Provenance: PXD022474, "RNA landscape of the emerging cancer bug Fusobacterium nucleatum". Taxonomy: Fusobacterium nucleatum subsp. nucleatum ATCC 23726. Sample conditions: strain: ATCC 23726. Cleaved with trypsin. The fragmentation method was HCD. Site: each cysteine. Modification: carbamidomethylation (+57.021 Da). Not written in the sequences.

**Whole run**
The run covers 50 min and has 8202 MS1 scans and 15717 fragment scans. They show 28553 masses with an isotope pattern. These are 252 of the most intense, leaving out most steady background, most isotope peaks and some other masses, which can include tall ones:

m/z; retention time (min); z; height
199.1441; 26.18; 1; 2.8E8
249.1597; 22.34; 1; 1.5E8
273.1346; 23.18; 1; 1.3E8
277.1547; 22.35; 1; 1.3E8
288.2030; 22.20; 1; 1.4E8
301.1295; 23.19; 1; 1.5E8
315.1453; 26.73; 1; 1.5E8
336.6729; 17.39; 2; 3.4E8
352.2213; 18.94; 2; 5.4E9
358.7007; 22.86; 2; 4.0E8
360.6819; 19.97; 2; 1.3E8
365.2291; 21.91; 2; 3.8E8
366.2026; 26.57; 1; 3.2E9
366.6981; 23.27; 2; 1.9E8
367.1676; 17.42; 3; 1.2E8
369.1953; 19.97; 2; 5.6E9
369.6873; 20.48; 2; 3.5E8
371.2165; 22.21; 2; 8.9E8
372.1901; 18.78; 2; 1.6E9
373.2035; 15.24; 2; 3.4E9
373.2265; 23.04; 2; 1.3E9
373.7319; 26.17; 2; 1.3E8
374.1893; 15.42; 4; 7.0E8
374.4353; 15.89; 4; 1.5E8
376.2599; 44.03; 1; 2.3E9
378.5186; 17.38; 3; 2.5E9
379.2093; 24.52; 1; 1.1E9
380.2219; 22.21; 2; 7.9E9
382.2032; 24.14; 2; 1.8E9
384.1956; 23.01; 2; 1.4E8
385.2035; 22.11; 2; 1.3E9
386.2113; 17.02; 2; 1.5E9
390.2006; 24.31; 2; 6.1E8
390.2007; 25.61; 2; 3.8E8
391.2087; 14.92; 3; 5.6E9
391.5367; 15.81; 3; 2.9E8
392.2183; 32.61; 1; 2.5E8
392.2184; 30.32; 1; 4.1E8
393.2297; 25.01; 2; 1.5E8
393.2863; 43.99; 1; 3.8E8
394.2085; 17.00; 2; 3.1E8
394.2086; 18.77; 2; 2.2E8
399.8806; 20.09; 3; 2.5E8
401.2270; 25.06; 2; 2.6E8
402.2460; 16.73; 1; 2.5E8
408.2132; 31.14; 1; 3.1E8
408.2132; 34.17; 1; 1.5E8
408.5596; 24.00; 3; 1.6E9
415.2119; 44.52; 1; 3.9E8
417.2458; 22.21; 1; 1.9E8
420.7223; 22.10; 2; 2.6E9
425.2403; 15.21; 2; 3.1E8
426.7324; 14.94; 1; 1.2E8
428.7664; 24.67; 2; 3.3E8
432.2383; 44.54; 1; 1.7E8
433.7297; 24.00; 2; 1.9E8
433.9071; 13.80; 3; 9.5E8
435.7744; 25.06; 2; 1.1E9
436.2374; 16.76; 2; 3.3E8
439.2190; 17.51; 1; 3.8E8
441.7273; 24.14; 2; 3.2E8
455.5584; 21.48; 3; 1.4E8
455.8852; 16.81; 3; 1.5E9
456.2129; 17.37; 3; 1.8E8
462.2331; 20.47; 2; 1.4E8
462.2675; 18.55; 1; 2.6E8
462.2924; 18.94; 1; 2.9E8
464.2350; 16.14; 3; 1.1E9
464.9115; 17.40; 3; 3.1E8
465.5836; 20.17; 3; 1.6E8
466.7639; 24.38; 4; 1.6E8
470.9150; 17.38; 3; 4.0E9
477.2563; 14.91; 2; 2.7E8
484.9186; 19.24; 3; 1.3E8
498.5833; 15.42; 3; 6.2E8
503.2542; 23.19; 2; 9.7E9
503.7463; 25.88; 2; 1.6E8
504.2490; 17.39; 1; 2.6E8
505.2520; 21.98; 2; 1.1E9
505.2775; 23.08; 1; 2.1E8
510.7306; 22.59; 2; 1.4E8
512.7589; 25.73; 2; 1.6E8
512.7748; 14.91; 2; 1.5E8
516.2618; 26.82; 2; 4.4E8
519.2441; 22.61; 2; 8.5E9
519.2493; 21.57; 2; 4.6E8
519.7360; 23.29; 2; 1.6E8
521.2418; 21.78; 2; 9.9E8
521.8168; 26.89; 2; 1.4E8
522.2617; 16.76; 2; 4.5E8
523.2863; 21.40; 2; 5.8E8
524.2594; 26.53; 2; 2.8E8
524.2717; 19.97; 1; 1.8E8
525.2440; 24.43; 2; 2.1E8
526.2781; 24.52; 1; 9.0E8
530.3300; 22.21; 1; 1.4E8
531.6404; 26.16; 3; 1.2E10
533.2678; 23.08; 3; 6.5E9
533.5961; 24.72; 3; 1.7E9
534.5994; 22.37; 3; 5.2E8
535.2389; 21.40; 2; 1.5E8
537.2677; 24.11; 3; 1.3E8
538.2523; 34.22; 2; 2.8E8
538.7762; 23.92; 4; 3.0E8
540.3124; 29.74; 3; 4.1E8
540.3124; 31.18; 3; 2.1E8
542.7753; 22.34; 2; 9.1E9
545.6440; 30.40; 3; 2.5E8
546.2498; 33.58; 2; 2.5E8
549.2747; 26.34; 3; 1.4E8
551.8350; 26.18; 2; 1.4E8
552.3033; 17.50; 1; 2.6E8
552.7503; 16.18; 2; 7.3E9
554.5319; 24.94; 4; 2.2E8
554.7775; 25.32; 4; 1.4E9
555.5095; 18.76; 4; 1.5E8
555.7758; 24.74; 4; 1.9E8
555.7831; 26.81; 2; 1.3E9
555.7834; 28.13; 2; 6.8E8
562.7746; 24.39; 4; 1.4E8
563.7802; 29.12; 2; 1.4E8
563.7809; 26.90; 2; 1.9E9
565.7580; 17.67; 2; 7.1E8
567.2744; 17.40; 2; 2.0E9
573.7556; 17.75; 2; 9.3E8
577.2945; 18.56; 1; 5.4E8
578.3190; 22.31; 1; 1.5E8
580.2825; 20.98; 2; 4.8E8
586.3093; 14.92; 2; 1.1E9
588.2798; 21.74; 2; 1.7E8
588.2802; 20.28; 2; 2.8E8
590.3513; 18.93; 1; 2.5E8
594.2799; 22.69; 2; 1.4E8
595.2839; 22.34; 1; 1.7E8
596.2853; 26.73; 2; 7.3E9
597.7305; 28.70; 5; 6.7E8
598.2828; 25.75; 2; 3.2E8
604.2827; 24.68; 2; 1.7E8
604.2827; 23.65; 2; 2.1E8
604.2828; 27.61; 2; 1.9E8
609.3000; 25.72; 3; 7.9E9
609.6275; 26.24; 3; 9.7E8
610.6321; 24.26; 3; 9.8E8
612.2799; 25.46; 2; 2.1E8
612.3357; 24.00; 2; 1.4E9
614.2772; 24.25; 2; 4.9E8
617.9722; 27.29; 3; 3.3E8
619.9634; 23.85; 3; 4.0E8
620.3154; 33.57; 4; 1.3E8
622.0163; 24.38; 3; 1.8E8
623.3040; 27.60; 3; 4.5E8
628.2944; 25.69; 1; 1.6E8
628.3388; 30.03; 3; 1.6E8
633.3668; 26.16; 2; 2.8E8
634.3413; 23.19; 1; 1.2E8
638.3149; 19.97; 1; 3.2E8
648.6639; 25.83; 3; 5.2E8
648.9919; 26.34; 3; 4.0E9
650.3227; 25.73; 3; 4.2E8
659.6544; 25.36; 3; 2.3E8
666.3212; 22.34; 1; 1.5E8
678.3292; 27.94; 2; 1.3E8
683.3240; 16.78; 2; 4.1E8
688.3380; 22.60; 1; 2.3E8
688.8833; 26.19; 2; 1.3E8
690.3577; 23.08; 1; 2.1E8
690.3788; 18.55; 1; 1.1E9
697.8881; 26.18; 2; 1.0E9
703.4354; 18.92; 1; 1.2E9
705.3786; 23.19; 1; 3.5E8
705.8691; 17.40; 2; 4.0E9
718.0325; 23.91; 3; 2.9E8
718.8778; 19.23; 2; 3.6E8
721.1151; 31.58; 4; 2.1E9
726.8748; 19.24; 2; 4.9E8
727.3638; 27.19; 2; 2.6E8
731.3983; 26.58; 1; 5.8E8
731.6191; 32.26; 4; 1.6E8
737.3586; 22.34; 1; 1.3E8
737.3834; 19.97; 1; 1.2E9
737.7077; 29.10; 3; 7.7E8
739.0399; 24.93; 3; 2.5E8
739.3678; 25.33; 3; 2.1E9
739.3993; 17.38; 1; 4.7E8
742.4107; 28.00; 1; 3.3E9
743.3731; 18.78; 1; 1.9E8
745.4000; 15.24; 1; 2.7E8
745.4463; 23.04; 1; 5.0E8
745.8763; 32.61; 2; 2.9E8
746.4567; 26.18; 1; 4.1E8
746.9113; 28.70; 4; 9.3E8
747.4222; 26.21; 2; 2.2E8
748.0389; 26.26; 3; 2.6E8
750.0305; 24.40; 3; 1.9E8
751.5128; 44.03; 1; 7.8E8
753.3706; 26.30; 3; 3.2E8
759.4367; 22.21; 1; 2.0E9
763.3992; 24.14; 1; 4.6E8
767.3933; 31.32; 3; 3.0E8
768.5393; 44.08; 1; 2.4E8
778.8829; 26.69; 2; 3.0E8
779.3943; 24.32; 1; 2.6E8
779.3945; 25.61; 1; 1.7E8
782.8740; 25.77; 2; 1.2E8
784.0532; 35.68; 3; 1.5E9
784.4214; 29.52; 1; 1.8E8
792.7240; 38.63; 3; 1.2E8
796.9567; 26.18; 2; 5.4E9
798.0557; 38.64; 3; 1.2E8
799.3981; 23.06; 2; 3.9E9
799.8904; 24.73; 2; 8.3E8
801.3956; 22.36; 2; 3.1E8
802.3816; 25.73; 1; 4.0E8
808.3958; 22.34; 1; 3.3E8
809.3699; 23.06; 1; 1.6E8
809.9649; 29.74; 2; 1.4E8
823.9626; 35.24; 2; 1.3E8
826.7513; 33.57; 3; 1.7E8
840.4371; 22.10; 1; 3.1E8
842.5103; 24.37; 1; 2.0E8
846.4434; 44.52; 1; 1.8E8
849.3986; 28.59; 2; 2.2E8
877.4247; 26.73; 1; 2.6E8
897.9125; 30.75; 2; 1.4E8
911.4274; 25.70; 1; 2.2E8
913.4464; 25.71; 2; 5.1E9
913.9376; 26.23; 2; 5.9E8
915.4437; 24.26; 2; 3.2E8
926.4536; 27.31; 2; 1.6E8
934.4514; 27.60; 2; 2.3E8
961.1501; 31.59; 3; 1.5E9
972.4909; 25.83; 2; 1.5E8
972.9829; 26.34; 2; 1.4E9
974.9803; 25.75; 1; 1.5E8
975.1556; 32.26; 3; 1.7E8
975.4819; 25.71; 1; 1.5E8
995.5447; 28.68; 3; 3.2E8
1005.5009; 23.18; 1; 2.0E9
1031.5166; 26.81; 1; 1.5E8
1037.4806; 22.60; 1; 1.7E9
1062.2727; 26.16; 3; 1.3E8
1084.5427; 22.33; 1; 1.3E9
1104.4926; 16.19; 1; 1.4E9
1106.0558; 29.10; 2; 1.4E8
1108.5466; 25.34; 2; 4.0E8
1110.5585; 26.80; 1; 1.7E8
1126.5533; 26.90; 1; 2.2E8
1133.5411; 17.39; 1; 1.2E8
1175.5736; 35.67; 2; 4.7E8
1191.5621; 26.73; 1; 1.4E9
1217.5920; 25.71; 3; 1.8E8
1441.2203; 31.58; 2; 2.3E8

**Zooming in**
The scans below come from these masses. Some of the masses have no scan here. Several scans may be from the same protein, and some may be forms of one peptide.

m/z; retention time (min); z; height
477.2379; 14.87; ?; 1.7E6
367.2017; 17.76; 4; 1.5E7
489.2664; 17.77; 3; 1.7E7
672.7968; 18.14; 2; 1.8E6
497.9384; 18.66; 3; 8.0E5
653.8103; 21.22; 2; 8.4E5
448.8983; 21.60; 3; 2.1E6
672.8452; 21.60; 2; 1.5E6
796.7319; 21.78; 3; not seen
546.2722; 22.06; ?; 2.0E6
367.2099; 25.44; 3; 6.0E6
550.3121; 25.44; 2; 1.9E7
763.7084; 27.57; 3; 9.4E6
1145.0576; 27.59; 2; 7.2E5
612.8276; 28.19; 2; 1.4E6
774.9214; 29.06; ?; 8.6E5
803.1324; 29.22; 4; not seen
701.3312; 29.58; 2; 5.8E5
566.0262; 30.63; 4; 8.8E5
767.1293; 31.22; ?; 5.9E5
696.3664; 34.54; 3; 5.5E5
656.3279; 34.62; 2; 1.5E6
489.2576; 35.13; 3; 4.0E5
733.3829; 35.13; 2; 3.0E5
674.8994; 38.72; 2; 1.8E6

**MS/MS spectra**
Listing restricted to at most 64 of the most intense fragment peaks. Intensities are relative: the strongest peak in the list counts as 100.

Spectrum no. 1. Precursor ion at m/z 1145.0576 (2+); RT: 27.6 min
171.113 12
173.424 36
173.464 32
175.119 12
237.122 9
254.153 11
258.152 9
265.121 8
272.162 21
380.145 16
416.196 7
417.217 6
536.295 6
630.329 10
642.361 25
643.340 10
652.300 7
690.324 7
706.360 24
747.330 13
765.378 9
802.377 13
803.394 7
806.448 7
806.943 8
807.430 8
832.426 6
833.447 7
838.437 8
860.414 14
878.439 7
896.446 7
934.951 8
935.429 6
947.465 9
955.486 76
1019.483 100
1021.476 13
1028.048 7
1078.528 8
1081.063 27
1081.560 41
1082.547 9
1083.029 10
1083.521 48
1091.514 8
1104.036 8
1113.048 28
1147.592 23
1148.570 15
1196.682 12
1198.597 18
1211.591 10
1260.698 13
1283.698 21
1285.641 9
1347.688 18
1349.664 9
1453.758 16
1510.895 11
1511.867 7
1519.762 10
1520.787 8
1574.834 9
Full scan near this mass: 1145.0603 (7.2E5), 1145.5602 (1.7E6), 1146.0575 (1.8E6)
Explained peaks:
y9-CH4SO 1019.483
y12++ 706.360
b3 272.162
b9-H2O 860.414
b8-H2O 747.330
b2 171.113
y1 175.119
b3-H2O 254.153
y10 1211.591
b13-H2O++ 643.340
b15 1519.762
b10-H2O 947.465
y15-CH4SO 1574.834
b11 1078.528
b9 878.439
b7-H2O 690.324
y4 536.295
b4-H2O 417.217
Best match: GLTYDTGGLSLKPTDSM(+15.99)LTM(+15.99)R
Confidence in the match: 0.90

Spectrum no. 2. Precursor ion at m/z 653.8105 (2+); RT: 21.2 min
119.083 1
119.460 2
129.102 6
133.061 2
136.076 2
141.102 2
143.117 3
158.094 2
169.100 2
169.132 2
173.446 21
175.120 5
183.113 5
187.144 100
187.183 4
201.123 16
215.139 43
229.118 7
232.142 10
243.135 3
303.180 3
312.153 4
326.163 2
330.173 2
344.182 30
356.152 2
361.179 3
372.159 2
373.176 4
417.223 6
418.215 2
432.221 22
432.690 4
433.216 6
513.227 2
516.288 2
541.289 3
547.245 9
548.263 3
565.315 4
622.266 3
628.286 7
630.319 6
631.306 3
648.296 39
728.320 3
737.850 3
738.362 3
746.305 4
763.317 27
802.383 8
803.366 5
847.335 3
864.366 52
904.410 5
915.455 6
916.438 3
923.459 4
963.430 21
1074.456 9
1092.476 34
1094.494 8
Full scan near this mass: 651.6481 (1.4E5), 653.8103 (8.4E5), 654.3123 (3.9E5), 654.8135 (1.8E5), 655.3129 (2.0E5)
Explained peaks:
a2 187.144
y8 864.366
b2 215.139
y6 648.296
y10 1092.476
b3 344.182
y7 763.317
y4 432.221
y9 963.430
internal-VT 201.123
y2 232.142
y10-H2O 1074.456
y5 547.245
internal-EV 229.118
internal-VT-H2O 183.113
y1 175.120
y8++ 432.690
y7-NH3 746.305
y8-NH3 847.335
internal-IE 243.135
y3 361.179
y1-NH3 158.094
Best match: TIEVTN(+0.98)TDAEGR
Confidence in the match: 0.99

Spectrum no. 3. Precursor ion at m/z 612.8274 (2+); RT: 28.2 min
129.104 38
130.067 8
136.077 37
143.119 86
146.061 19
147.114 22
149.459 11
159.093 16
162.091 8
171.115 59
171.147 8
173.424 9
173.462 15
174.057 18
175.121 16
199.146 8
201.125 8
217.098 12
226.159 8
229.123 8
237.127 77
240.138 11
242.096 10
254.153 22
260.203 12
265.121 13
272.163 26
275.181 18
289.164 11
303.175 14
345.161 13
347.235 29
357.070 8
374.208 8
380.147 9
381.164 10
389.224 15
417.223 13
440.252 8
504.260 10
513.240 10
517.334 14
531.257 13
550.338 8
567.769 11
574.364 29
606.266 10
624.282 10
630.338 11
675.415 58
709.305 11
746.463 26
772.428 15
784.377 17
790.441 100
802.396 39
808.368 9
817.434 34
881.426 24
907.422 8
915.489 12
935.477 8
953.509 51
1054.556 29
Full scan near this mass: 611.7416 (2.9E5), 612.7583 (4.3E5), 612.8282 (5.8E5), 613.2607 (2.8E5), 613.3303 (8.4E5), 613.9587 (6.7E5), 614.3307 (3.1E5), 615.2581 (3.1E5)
Explained peaks:
y8 790.441
a2 143.119
internal-TY-CO 237.127
b2 171.115
y7 675.415
y9 953.509
y1-H2O 129.104
Y immonium 136.077
y3 347.235
y10 1054.556
y6 574.364
b3 272.163
b3-H2O 254.153
y1 147.114
y8-H2O 772.428
y5 517.334
b4-H2O 417.223
internal-TY 265.121
y2 260.203
internal-LS 201.125
Best match: GLTYDTGGLSLK
Confidence in the match: 0.99

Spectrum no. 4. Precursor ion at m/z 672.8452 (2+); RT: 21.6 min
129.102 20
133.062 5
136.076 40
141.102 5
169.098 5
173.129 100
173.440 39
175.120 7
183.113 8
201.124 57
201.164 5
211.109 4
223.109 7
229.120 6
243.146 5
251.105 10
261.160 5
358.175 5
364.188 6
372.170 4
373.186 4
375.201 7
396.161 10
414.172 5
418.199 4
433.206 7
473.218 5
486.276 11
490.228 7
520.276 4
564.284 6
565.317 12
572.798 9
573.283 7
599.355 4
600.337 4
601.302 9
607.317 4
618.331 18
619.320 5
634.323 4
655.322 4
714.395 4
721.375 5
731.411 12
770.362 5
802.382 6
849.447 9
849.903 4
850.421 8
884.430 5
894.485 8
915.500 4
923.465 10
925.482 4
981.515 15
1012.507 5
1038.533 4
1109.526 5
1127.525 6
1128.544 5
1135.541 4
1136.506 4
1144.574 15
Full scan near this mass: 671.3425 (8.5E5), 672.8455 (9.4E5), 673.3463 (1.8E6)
Explained peaks:
a2 173.129
b2 201.124
Y immonium 136.076
y5 618.331
y9 1144.574
y8 981.515
y6 731.411
internal-YS 251.105
internal-YSY-H2O 396.161
y5-NH3 601.302
y9++ 572.798
y7 894.485
b2-H2O 183.113
internal-YS-CO 223.109
y4 490.228
y3 375.201
b4-H2O 433.206
y9-NH3 1127.525
b3 364.188
y9-NH3++ 564.284
internal-YSY 414.172
y2-H2O 243.146
y1 133.062
y2 261.160
y3-NH3 358.175
y6-NH3 714.395
Best match: TVYSYIKDNKN
Confidence in the match: 0.99

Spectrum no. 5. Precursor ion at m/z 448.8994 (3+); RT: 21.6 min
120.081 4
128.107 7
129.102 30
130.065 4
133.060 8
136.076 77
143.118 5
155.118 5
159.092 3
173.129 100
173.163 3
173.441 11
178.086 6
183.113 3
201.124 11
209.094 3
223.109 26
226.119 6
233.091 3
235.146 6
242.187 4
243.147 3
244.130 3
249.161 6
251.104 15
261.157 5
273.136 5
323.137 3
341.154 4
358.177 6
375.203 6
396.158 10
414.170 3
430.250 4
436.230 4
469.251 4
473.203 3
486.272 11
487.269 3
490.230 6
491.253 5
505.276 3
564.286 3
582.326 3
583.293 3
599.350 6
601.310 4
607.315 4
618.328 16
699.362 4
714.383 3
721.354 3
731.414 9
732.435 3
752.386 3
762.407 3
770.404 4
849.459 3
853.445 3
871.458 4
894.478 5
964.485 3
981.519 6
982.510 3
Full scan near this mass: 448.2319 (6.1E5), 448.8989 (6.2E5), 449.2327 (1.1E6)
The same neutral mass as scan 4, in a different charge state and at about the same time. The peaks in common include that scan's y1, y2, y3, y4, y5, y6, y7 and y8.
Explained peaks:
a2 173.129
Y immonium 136.076
internal-YS-CO 223.109
y5 618.328
internal-YS 251.104
internal-KDNK 486.272
b2 201.124
internal-YSY-H2O 396.158
y6 731.414
y1 133.060
y3 375.203
y4 490.230
y3-NH3 358.177
y8 981.519
y2 261.157
y8++ 491.253
y7 894.478
y5-NH3 601.310
internal-IK 242.187
y2-H2O 243.147
y4-NH3 473.203
internal-YSY 414.170
y8-NH3 964.485
y6-NH3 714.383
b2-H2O 183.113
y9-NH3++ 564.286
y2-NH3 244.130
Best match: TVYSYIKDNKN
Confidence in the match: 0.99

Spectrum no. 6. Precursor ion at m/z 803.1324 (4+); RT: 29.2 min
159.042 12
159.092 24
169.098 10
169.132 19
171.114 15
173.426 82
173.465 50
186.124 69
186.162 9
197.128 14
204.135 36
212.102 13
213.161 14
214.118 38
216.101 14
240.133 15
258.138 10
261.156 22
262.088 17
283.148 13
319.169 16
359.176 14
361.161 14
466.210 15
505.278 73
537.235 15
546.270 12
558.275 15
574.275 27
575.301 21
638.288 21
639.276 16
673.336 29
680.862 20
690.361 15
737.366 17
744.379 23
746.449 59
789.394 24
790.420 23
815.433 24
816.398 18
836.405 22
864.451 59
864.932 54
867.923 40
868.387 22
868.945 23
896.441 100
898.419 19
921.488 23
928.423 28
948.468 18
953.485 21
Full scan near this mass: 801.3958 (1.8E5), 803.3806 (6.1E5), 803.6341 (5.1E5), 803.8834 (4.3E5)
Explained peaks:
y17++ 896.441
a2 186.124
y8 864.451
y16++ 867.923
b2 214.118
y2 204.135
b6 673.336
b5 574.275
b7 744.379
y6 638.288
y5 537.235
y11-H2O++ 558.275
internal-CVV 359.176
a5 546.270
Best match: NVTCVVAACENSIGPNAYRPGDILTAM(+15.99)N(+0.98)GK
Confidence in the match: 0.90

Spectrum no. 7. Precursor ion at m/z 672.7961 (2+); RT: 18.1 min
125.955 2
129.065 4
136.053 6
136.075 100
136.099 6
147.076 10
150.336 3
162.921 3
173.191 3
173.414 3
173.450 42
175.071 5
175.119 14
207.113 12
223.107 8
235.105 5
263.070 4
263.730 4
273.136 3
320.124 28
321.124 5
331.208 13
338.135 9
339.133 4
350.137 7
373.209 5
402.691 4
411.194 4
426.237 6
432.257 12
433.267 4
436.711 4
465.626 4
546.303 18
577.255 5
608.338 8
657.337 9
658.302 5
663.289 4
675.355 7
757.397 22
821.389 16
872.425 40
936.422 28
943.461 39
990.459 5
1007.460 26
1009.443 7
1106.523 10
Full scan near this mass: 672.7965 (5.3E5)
Explained peaks:
Y immonium 136.075
y8-CH4SO 872.425
y9-CH4SO 943.461
b3-H2O 320.124
y8 936.422
y9 1007.460
y7-CH4SO 757.397
y5 546.303
y7 821.389
y1 175.119
y3 331.208
y4 432.257
a2 147.076
y10-CH4SO 1106.523
b3 338.135
y6-NH3 657.337
internal-YAD 350.137
b2 175.071
y10-NH3++ 577.255
y7++ 411.194
y7-NH3++ 402.691
internal-DM(+15.99) 263.070
Best match: SSYADM(+15.99)QNTGVR
Confidence in the match: 0.99

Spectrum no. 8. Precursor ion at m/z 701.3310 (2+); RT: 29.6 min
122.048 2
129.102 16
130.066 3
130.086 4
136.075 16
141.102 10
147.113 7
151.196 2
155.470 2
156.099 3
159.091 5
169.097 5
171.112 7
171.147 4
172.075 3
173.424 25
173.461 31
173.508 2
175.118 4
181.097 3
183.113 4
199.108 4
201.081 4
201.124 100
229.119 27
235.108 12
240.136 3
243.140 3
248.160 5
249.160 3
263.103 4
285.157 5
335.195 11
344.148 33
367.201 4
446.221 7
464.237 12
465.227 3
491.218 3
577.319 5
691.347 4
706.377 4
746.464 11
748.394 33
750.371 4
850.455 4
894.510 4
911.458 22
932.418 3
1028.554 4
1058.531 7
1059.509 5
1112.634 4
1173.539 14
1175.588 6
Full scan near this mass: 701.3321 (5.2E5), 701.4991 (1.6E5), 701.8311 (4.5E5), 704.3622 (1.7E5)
Explained peaks:
a2 201.124
b3 344.148
y7 748.394
b2 229.119
y8 911.458
y1-H2O 129.102
Y immonium 136.075
y10 1173.539
y4 464.237
internal-DF-CO 235.108
y3 335.195
y4-H2O 446.221
y1 147.113
y9 1058.531
y5 577.319
y2 248.160
internal-GNI 285.157
y1-NH3 130.086
internal-DF 263.103
b4 491.218
Best match: DIDFYGNIESTK
Confidence in the match: 0.99

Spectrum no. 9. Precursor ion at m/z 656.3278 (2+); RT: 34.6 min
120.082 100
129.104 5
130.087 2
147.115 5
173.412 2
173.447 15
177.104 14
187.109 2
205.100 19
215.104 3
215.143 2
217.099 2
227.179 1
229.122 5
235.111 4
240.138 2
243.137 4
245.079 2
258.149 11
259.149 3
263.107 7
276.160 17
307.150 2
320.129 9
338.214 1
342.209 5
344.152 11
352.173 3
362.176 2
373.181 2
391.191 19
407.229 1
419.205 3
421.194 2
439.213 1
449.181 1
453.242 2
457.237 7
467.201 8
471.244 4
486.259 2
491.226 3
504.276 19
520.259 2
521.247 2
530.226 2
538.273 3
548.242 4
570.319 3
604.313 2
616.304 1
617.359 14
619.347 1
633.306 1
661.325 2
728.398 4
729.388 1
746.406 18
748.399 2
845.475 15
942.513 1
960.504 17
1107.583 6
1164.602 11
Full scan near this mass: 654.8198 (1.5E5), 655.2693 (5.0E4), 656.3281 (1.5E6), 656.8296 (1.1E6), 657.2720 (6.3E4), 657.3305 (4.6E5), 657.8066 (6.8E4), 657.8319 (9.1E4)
Explained peaks:
F immonium 120.082
y3 391.191
b2 205.100
y4 504.276
y6 746.406
y8 960.504
y2 276.160
y7 845.475
a2 177.104
y5 617.359
y2-H2O 258.149
y10 1164.602
internal-DVE 344.152
internal-GFD 320.129
b4 467.201
internal-FD 263.107
internal-DVEI 457.237
y9 1107.583
internal-VEI 342.209
y1-H2O 129.104
y1 147.115
internal-VE 229.122
y6-H2O 728.398
internal-FD-CO 235.111
internal-EI 243.137
b3 352.173
y3-H2O 373.181
y4-H2O 486.259
internal-EI-CO 215.143
y1-NH3 130.087
internal-FDV 362.176
internal-DE 245.079
internal-IL 227.179
Best match: FGFDVEILDEK
Confidence in the match: 0.99

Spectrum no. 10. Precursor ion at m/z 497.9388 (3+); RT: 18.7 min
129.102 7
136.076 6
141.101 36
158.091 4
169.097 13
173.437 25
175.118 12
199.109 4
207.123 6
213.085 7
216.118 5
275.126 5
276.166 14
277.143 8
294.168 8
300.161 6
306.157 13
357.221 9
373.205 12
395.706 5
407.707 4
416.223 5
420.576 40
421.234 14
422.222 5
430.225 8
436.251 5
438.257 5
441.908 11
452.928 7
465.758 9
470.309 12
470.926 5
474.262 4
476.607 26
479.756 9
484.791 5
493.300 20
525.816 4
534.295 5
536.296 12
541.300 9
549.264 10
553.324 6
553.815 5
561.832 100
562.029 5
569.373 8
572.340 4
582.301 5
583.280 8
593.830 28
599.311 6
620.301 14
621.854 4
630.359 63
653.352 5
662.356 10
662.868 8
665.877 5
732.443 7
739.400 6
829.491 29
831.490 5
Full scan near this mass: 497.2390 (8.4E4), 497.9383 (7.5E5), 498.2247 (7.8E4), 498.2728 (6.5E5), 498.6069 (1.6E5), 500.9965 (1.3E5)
Explained peaks:
y9-CH4SO++ 561.832
y10-CH4SO++ 630.359
a2 141.101
y7-CH4SO 829.491
y9++ 593.830
p-CH4SO+++ 476.607
b2 169.097
b3 306.157
b9++ 536.296
y4-CH4SO 470.309
y1 175.118
y10+++ 441.908
y10++ 662.356
b8++ 479.756
b7++ 430.225
y5-CH4SO 569.373
y6-CH4SO 732.443
Y immonium 136.076
b5++ 300.161
b5 599.311
y1-NH3 158.091
internal-PYVIV 572.340
Best match: (+26.02)-AAHHRPYVIVM(+15.99)R
Confidence in the match: 0.80
Alternative assignments: something else [0.20]

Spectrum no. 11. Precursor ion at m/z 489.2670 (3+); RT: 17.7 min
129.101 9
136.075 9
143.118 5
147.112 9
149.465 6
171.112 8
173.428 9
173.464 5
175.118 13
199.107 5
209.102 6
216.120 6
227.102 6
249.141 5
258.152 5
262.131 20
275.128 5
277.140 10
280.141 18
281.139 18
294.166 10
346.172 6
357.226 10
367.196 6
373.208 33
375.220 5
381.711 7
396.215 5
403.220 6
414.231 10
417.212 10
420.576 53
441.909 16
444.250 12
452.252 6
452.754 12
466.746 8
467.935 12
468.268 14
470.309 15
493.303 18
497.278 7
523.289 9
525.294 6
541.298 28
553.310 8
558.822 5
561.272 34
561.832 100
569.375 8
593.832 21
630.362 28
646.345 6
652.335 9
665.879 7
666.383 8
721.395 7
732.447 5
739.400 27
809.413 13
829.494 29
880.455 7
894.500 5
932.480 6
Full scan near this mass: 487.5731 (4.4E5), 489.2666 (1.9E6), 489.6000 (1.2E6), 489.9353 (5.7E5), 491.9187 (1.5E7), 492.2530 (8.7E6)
Explained peaks:
y9-CH4SO++ 561.832
y7-CH4SO 829.494
y9++ 593.832
b3-H2O 262.131
y8-CH4SO++ 493.303
b3 280.141
y10+++ 441.909
y4-CH4SO 470.309
p-CH4SO+++ 13C 468.268
y1 175.118
p-CH4SO+++ 467.935
y3-CH4SO 357.226
b7++ 417.212
b9++ 523.289
Y immonium 136.075
b6-H2O 652.335
y5-CH4SO 569.375
b8++ 466.746
b4++ 209.102
y8++ 525.294
b8 932.480
b11++ 646.345
Best match: AAHHRPYVIVM(+15.99)R
Confidence in the match: 0.99

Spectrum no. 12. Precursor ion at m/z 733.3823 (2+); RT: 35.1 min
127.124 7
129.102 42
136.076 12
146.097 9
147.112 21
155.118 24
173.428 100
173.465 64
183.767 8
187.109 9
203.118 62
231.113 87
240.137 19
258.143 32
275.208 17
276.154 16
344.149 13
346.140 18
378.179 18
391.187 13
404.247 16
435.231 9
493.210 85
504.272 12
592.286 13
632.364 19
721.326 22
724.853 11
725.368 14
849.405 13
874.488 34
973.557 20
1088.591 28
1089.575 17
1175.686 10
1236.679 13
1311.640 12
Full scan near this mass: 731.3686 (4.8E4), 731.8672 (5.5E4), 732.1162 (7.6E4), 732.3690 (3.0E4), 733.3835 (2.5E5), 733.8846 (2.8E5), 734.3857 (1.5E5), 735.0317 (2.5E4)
Explained peaks:
b2 231.113
b4 493.210
a2 203.118
y1-H2O 129.102
y7 874.488
internal-EK 258.143
y9 1088.591
b6 721.326
y1 147.112
y8 973.557
y5 632.364
internal-EK-H2O 240.137
b3 378.179
y2 275.208
y3 404.247
b5 592.286
a1 146.097
Best match: (+26.02)-FGFDVEILDEKK
Confidence in the match: 0.90

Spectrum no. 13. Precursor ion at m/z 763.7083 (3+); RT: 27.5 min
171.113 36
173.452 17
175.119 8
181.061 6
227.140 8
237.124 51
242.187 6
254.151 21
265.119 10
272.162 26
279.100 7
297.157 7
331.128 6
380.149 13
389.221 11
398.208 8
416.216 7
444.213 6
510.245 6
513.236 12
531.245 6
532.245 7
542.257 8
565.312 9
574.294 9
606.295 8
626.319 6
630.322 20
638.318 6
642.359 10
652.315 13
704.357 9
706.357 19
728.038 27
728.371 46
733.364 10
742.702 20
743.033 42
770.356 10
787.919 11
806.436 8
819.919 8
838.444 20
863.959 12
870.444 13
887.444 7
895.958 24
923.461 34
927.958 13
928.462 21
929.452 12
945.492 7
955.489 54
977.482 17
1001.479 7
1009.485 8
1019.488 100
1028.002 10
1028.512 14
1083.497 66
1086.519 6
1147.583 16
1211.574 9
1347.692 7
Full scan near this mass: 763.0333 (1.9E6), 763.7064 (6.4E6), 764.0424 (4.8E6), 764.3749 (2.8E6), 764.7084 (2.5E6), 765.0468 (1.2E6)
The same neutral mass as scan 1, at another charge and at about the same time. Recurring here: that scan's b2, b3, y1, y10 and y12++.
Explained peaks:
y9-CH4SO 1019.488
y9 1083.497
b2 171.113
b3 272.162
y17-CH4SO++ 895.958
y17++ 13C 928.462
b3-H2O 254.151
y16-CH4SO++ 838.444
y12++ 706.357
y18-CH4SO++ 977.482
y10-CH4SO 1147.583
internal-TYD 380.149
y17++ 927.958
y16++ 870.444
y15-CH4SO++ 787.919
y6 770.356
y10 1211.574
y10-CH4SO++ 574.294
y15++ 819.919
y10++ 606.295
y9++ 542.257
y18++ 1009.485
y1 175.119
b5-H2O 532.245
y12-CH4SO 1347.692
y9-CH4SO++ 510.245
internal-DTGG 331.128
Best match: GLTYDTGGLSLKPTDSM(+15.99)LTM(+15.99)R
Confidence in the match: 0.99

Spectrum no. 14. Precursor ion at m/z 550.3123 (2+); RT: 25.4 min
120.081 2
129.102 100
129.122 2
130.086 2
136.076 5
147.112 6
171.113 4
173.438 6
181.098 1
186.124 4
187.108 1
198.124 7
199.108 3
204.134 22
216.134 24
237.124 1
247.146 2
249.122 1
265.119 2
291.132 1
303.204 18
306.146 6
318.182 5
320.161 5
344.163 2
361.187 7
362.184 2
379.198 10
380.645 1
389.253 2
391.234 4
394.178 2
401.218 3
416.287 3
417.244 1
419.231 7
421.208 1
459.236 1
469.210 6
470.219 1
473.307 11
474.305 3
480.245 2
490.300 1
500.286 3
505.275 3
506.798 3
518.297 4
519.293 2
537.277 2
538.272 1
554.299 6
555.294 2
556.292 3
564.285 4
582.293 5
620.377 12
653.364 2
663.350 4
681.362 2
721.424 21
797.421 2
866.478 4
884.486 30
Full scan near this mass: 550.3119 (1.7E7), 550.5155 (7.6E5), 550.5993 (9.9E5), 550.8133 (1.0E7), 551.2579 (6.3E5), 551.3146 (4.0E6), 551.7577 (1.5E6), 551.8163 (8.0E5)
Explained peaks:
y1-H2O 129.102
y8 884.486
b2 216.134
y2 204.134
y7 721.424
y3 303.204
y6 620.377
y5 473.307
b3 379.198
b3-H2O 361.187
b2-H2O 198.124
internal-TFGL 419.231
internal-TFG 306.146
internal-YTFG 469.210
y1 147.112
internal-FGL 318.182
Y immonium 136.076
y2-H2O 186.124
internal-GL 171.113
y8-H2O 866.478
b2-NH3 199.108
y4 416.287
y9++ 506.798
internal-YT 265.119
b7 797.421
y1-NH3 130.086
b4 480.245
F immonium 120.081
internal-YT-CO 237.124
y2-NH3 187.108
internal-TF 249.122
Best match: SKYTFGLVGK
Confidence in the match: 0.99

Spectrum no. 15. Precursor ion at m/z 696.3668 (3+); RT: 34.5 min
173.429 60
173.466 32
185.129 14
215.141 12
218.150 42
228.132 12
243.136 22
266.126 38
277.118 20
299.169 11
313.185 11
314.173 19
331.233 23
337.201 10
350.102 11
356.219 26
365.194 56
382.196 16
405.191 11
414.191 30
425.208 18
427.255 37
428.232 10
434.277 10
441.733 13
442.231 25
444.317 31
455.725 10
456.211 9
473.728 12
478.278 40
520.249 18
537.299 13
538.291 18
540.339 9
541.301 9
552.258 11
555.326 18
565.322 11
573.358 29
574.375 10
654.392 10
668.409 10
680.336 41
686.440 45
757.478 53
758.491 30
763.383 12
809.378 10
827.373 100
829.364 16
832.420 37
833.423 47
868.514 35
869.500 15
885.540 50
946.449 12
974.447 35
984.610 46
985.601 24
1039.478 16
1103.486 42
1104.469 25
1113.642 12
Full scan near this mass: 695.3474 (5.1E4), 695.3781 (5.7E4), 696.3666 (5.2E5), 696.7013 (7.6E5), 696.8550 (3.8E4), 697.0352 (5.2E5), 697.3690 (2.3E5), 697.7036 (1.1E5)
Explained peaks:
b8 827.373
b4 365.194
y7 757.478
y8 885.540
y9 984.610
y6 686.440
y2 218.150
b10 1103.486
b7 680.336
b5 478.278
b3 266.126
internal-AIEL 427.255
b9 974.447
y8-NH3 868.514
y4 444.317
b8++ 414.191
y5 573.358
internal-IEL 356.219
internal-QAIE 442.231
y3 331.233
internal-IE 243.136
internal-FE 277.118
internal-AIE 314.173
b10-CH4SO 1039.478
internal-AI 185.129
internal-VQ 228.132
a9 946.449
y10 1113.642
internal-IE-CO 215.141
internal-SDM(+15.99) 350.102
internal-QAI 313.185
a4 337.201
Best match: GAHVISDM(+15.99)FEVQAIELIAK
Confidence in the match: 0.99

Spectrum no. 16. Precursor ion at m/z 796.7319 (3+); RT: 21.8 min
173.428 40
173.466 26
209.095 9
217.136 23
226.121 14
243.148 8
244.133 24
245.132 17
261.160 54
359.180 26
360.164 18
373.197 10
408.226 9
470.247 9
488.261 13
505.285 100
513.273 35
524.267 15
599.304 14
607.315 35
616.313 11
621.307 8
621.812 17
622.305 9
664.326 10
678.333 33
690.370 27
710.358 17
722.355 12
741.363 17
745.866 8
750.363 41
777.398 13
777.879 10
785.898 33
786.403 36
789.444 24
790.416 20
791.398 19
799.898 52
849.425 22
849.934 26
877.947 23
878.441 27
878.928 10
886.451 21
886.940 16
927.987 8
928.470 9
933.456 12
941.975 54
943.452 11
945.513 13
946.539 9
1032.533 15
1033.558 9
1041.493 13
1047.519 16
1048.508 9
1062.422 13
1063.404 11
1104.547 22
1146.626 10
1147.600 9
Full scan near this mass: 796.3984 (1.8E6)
Explained peaks: -
Best match: none found

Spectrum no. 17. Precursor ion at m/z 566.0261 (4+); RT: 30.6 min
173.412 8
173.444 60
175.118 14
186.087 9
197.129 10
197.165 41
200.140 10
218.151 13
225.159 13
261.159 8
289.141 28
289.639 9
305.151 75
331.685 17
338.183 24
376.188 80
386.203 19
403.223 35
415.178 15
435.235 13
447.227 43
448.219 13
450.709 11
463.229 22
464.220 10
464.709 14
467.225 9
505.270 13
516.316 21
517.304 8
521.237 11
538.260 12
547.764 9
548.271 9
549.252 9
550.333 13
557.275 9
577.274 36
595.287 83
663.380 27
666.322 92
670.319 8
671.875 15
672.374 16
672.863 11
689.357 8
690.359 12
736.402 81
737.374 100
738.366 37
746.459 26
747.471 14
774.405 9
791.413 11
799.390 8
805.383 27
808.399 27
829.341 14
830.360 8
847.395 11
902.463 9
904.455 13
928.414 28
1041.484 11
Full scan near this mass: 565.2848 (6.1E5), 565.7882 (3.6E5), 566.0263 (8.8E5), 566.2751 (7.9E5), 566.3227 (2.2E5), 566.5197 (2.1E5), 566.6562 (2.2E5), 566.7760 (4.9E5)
Explained peaks: -
Best match: unidentified

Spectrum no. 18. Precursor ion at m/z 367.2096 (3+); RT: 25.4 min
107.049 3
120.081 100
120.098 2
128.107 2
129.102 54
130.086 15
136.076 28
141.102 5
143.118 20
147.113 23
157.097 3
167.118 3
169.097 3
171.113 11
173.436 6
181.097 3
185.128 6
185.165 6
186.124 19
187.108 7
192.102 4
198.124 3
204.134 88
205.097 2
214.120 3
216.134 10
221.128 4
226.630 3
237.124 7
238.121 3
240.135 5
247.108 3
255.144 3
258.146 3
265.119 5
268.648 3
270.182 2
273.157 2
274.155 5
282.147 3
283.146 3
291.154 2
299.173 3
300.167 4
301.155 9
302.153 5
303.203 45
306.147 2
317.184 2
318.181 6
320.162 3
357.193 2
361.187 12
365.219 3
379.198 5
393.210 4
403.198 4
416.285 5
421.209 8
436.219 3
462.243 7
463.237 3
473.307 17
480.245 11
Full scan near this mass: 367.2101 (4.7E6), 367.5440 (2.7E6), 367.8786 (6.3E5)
The same neutral mass as scan 14, in a different charge state and at about the same time. The peaks in common include scan 14's b2, b3, b4, y1, y2, y3, y4 and y5.
Explained peaks:
F immonium 120.081
y2 204.134
y1-H2O 129.102
y3 303.203
Y immonium 136.076
y1 147.113
internal-GL-CO 143.118
y2-H2O 186.124
y5 473.307
y1-NH3 130.086
b3-H2O 361.187
internal-GL 171.113
b4 480.245
b2 216.134
internal-YT-CO 237.124
y2-NH3 187.108
internal-FGL 318.181
b3 379.198
y4 416.285
internal-YT 265.119
internal-KYT 393.210
b2-H2O 198.124
internal-VG 157.097
b3-H2O++ 181.097
internal-YT-H2O 247.108
internal-TFG 306.147
internal-FG 205.097
internal-GLV 270.182
Best match: SKYTFGLVGK
Confidence in the match: 0.99

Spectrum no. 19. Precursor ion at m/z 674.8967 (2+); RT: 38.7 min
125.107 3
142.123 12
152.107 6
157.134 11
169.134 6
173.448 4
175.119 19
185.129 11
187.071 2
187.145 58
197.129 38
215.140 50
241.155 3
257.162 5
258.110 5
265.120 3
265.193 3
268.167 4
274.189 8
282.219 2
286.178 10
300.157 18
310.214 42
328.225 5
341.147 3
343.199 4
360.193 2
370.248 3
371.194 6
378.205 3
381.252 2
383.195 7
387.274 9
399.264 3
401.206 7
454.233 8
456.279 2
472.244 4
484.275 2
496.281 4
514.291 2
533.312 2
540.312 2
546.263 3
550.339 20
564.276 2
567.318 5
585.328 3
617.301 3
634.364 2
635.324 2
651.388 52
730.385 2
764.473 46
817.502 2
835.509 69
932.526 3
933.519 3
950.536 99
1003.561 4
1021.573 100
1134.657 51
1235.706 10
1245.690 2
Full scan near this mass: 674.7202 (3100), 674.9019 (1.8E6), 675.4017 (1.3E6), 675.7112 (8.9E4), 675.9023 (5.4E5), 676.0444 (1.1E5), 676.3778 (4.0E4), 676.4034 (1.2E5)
Explained peaks:
y9 1021.573
y8 950.536
y7 835.509
a2 187.145
y5 651.388
y10 1134.657
b2 215.140
y6 764.473
b3-H2O 310.214
b2-H2O 197.129
y4 550.339
y1 175.119
internal-LAD 300.157
internal-LA 185.129
internal-LA-CO 157.134
y11 1235.706
internal-TLA 286.178
y3 387.274
y2 274.189
internal-TLAD 401.206
internal-LADA 371.194
internal-ADA 258.110
b3 328.225
b6-H2O 567.318
y2-NH3 257.162
b5-H2O 496.281
y9-H2O 1003.561
internal-TLA-H2O 268.167
internal-LTY 378.205
y8-H2O 932.526
b4 399.264
y3-NH3 370.248
b6 585.328
internal-TY 265.120
y4-NH3 533.312
internal-AD 187.071
b5 514.291
internal-LTY-H2O 360.193
y7-H2O 817.502
b4-H2O 381.252
y5-NH3 634.364
Best match: LTLADALTYIVR
Confidence in the match: 0.99

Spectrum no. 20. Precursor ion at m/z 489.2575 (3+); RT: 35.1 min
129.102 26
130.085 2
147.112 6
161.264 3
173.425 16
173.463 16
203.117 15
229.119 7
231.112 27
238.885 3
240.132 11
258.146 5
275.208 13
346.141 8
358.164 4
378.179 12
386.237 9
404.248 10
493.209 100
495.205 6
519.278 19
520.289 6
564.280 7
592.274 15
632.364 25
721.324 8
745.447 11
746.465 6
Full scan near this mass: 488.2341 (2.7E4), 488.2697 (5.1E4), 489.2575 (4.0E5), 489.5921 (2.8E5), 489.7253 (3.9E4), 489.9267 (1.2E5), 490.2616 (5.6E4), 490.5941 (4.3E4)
The same neutral mass as scan 12, in a different charge state and at about the same time. The peaks in common include scan 12's b3, b4, b5, b6, y1, y2, y3 and y5.
Explained peaks:
b4 493.209
b2 231.112
y1-H2O 129.102
y5 632.364
y4 519.278
a2 203.117
b5 592.274
y2 275.208
b3 378.179
y6 745.447
internal-EK-H2O 240.132
y3 404.248
y3-H2O 386.237
b6 721.324
a5 564.280
internal-VE 229.119
y1 147.112
internal-EK 258.146
internal-LDE 358.164
y1-NH3 130.085
Best match: (+26.02)-FGFDVEILDEKK
Confidence in the match: 0.90

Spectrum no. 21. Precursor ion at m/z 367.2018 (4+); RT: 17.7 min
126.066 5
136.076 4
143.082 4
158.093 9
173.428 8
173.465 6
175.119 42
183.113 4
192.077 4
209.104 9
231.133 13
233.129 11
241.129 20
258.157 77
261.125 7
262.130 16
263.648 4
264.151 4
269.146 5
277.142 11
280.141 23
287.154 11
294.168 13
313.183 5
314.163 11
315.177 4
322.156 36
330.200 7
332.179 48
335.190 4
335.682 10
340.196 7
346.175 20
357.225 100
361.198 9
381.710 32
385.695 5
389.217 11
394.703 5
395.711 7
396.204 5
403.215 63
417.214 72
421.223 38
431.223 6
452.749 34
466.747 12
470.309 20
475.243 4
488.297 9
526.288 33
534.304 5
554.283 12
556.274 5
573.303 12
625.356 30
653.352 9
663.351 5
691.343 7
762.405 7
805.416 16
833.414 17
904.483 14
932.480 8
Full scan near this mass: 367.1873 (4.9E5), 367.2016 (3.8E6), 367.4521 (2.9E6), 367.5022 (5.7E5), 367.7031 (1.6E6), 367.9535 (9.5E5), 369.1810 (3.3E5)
Same neutral mass as scan 11, at another charge and at about the same time. Recurring here: scan 11's b3, b4++, b7++, b8, b8++ and y1.
Explained peaks:
y3-CH4SO 357.225
y2-CH4SO 258.157
b7++ 417.214
y3-H2O 403.215
y1 175.119
y3 421.223
y2 322.156
b3 280.141
y4-CH4SO 470.309
b7 833.414
b3-H2O 262.130
b5 573.303
internal-HRPY 554.283
b8++ 466.747
b5++ 287.154
b6++ 335.682
b4++ 209.104
y1-NH3 158.093
b8 932.480
b11+++ 431.223
b5-NH3 556.274
y4 534.304
Y immonium 136.076
b2 143.082
Best match: AAHHRPYVIVM(+15.99)R
Confidence in the match: 0.99

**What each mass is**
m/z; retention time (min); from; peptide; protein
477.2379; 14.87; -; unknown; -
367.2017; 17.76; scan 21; AAHHRPYVIVM(+15.99)R; pepA
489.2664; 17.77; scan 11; AAHHRPYVIVM(+15.99)R; pepA
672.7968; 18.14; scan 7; SSYADM(+15.99)QNTGVR; pepA
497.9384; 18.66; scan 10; (+26.02)-AAHHRPYVIVM(+15.99)R (uncertain); pepA, if the peptide is right
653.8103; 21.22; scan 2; TIEVTN(+0.98)TDAEGR; pepA
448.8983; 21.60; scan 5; TVYSYIKDNKN; pepA
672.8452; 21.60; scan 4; TVYSYIKDNKN; pepA
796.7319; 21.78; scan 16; unknown; -
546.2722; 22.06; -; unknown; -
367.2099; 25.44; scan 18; SKYTFGLVGK; pepA
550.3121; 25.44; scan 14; SKYTFGLVGK; pepA
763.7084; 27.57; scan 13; GLTYDTGGLSLKPTDSM(+15.99)LTM(+15.99)R; pepA
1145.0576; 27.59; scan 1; GLTYDTGGLSLKPTDSM(+15.99)LTM(+15.99)R; pepA
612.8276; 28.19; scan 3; GLTYDTGGLSLK; pepA
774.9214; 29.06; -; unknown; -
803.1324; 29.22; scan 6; NVTCVVAACENSIGPNAYRPGDILTAM(+15.99)N(+0.98)GK; pepA
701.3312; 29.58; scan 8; DIDFYGNIESTK; plsX
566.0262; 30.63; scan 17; unknown; -
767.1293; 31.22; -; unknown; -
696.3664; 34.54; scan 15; GAHVISDM(+15.99)FEVQAIELIAK; Alcohol dehydrogenase, iron-dependent (D5RB58)
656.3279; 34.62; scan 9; FGFDVEILDEK; pepA
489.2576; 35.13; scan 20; (+26.02)-FGFDVEILDEKK; pepA
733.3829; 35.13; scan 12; (+26.02)-FGFDVEILDEKK; pepA
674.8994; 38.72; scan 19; LTLADALTYIVR; pepA

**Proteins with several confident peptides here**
- Scans 1, 2, 3, 4, 5, 6, 7, 9, 11, 12, 13, 14, 18, 19, 20 and 21: 11 peptides of Probable cytosol aminopeptidase (pepA, Q8RHT8). These scans cover residues 191-202, 217-228, 235-265, 289-342, 407-418 and 468-478 of its 478 residues. Scan 10 may belong here too.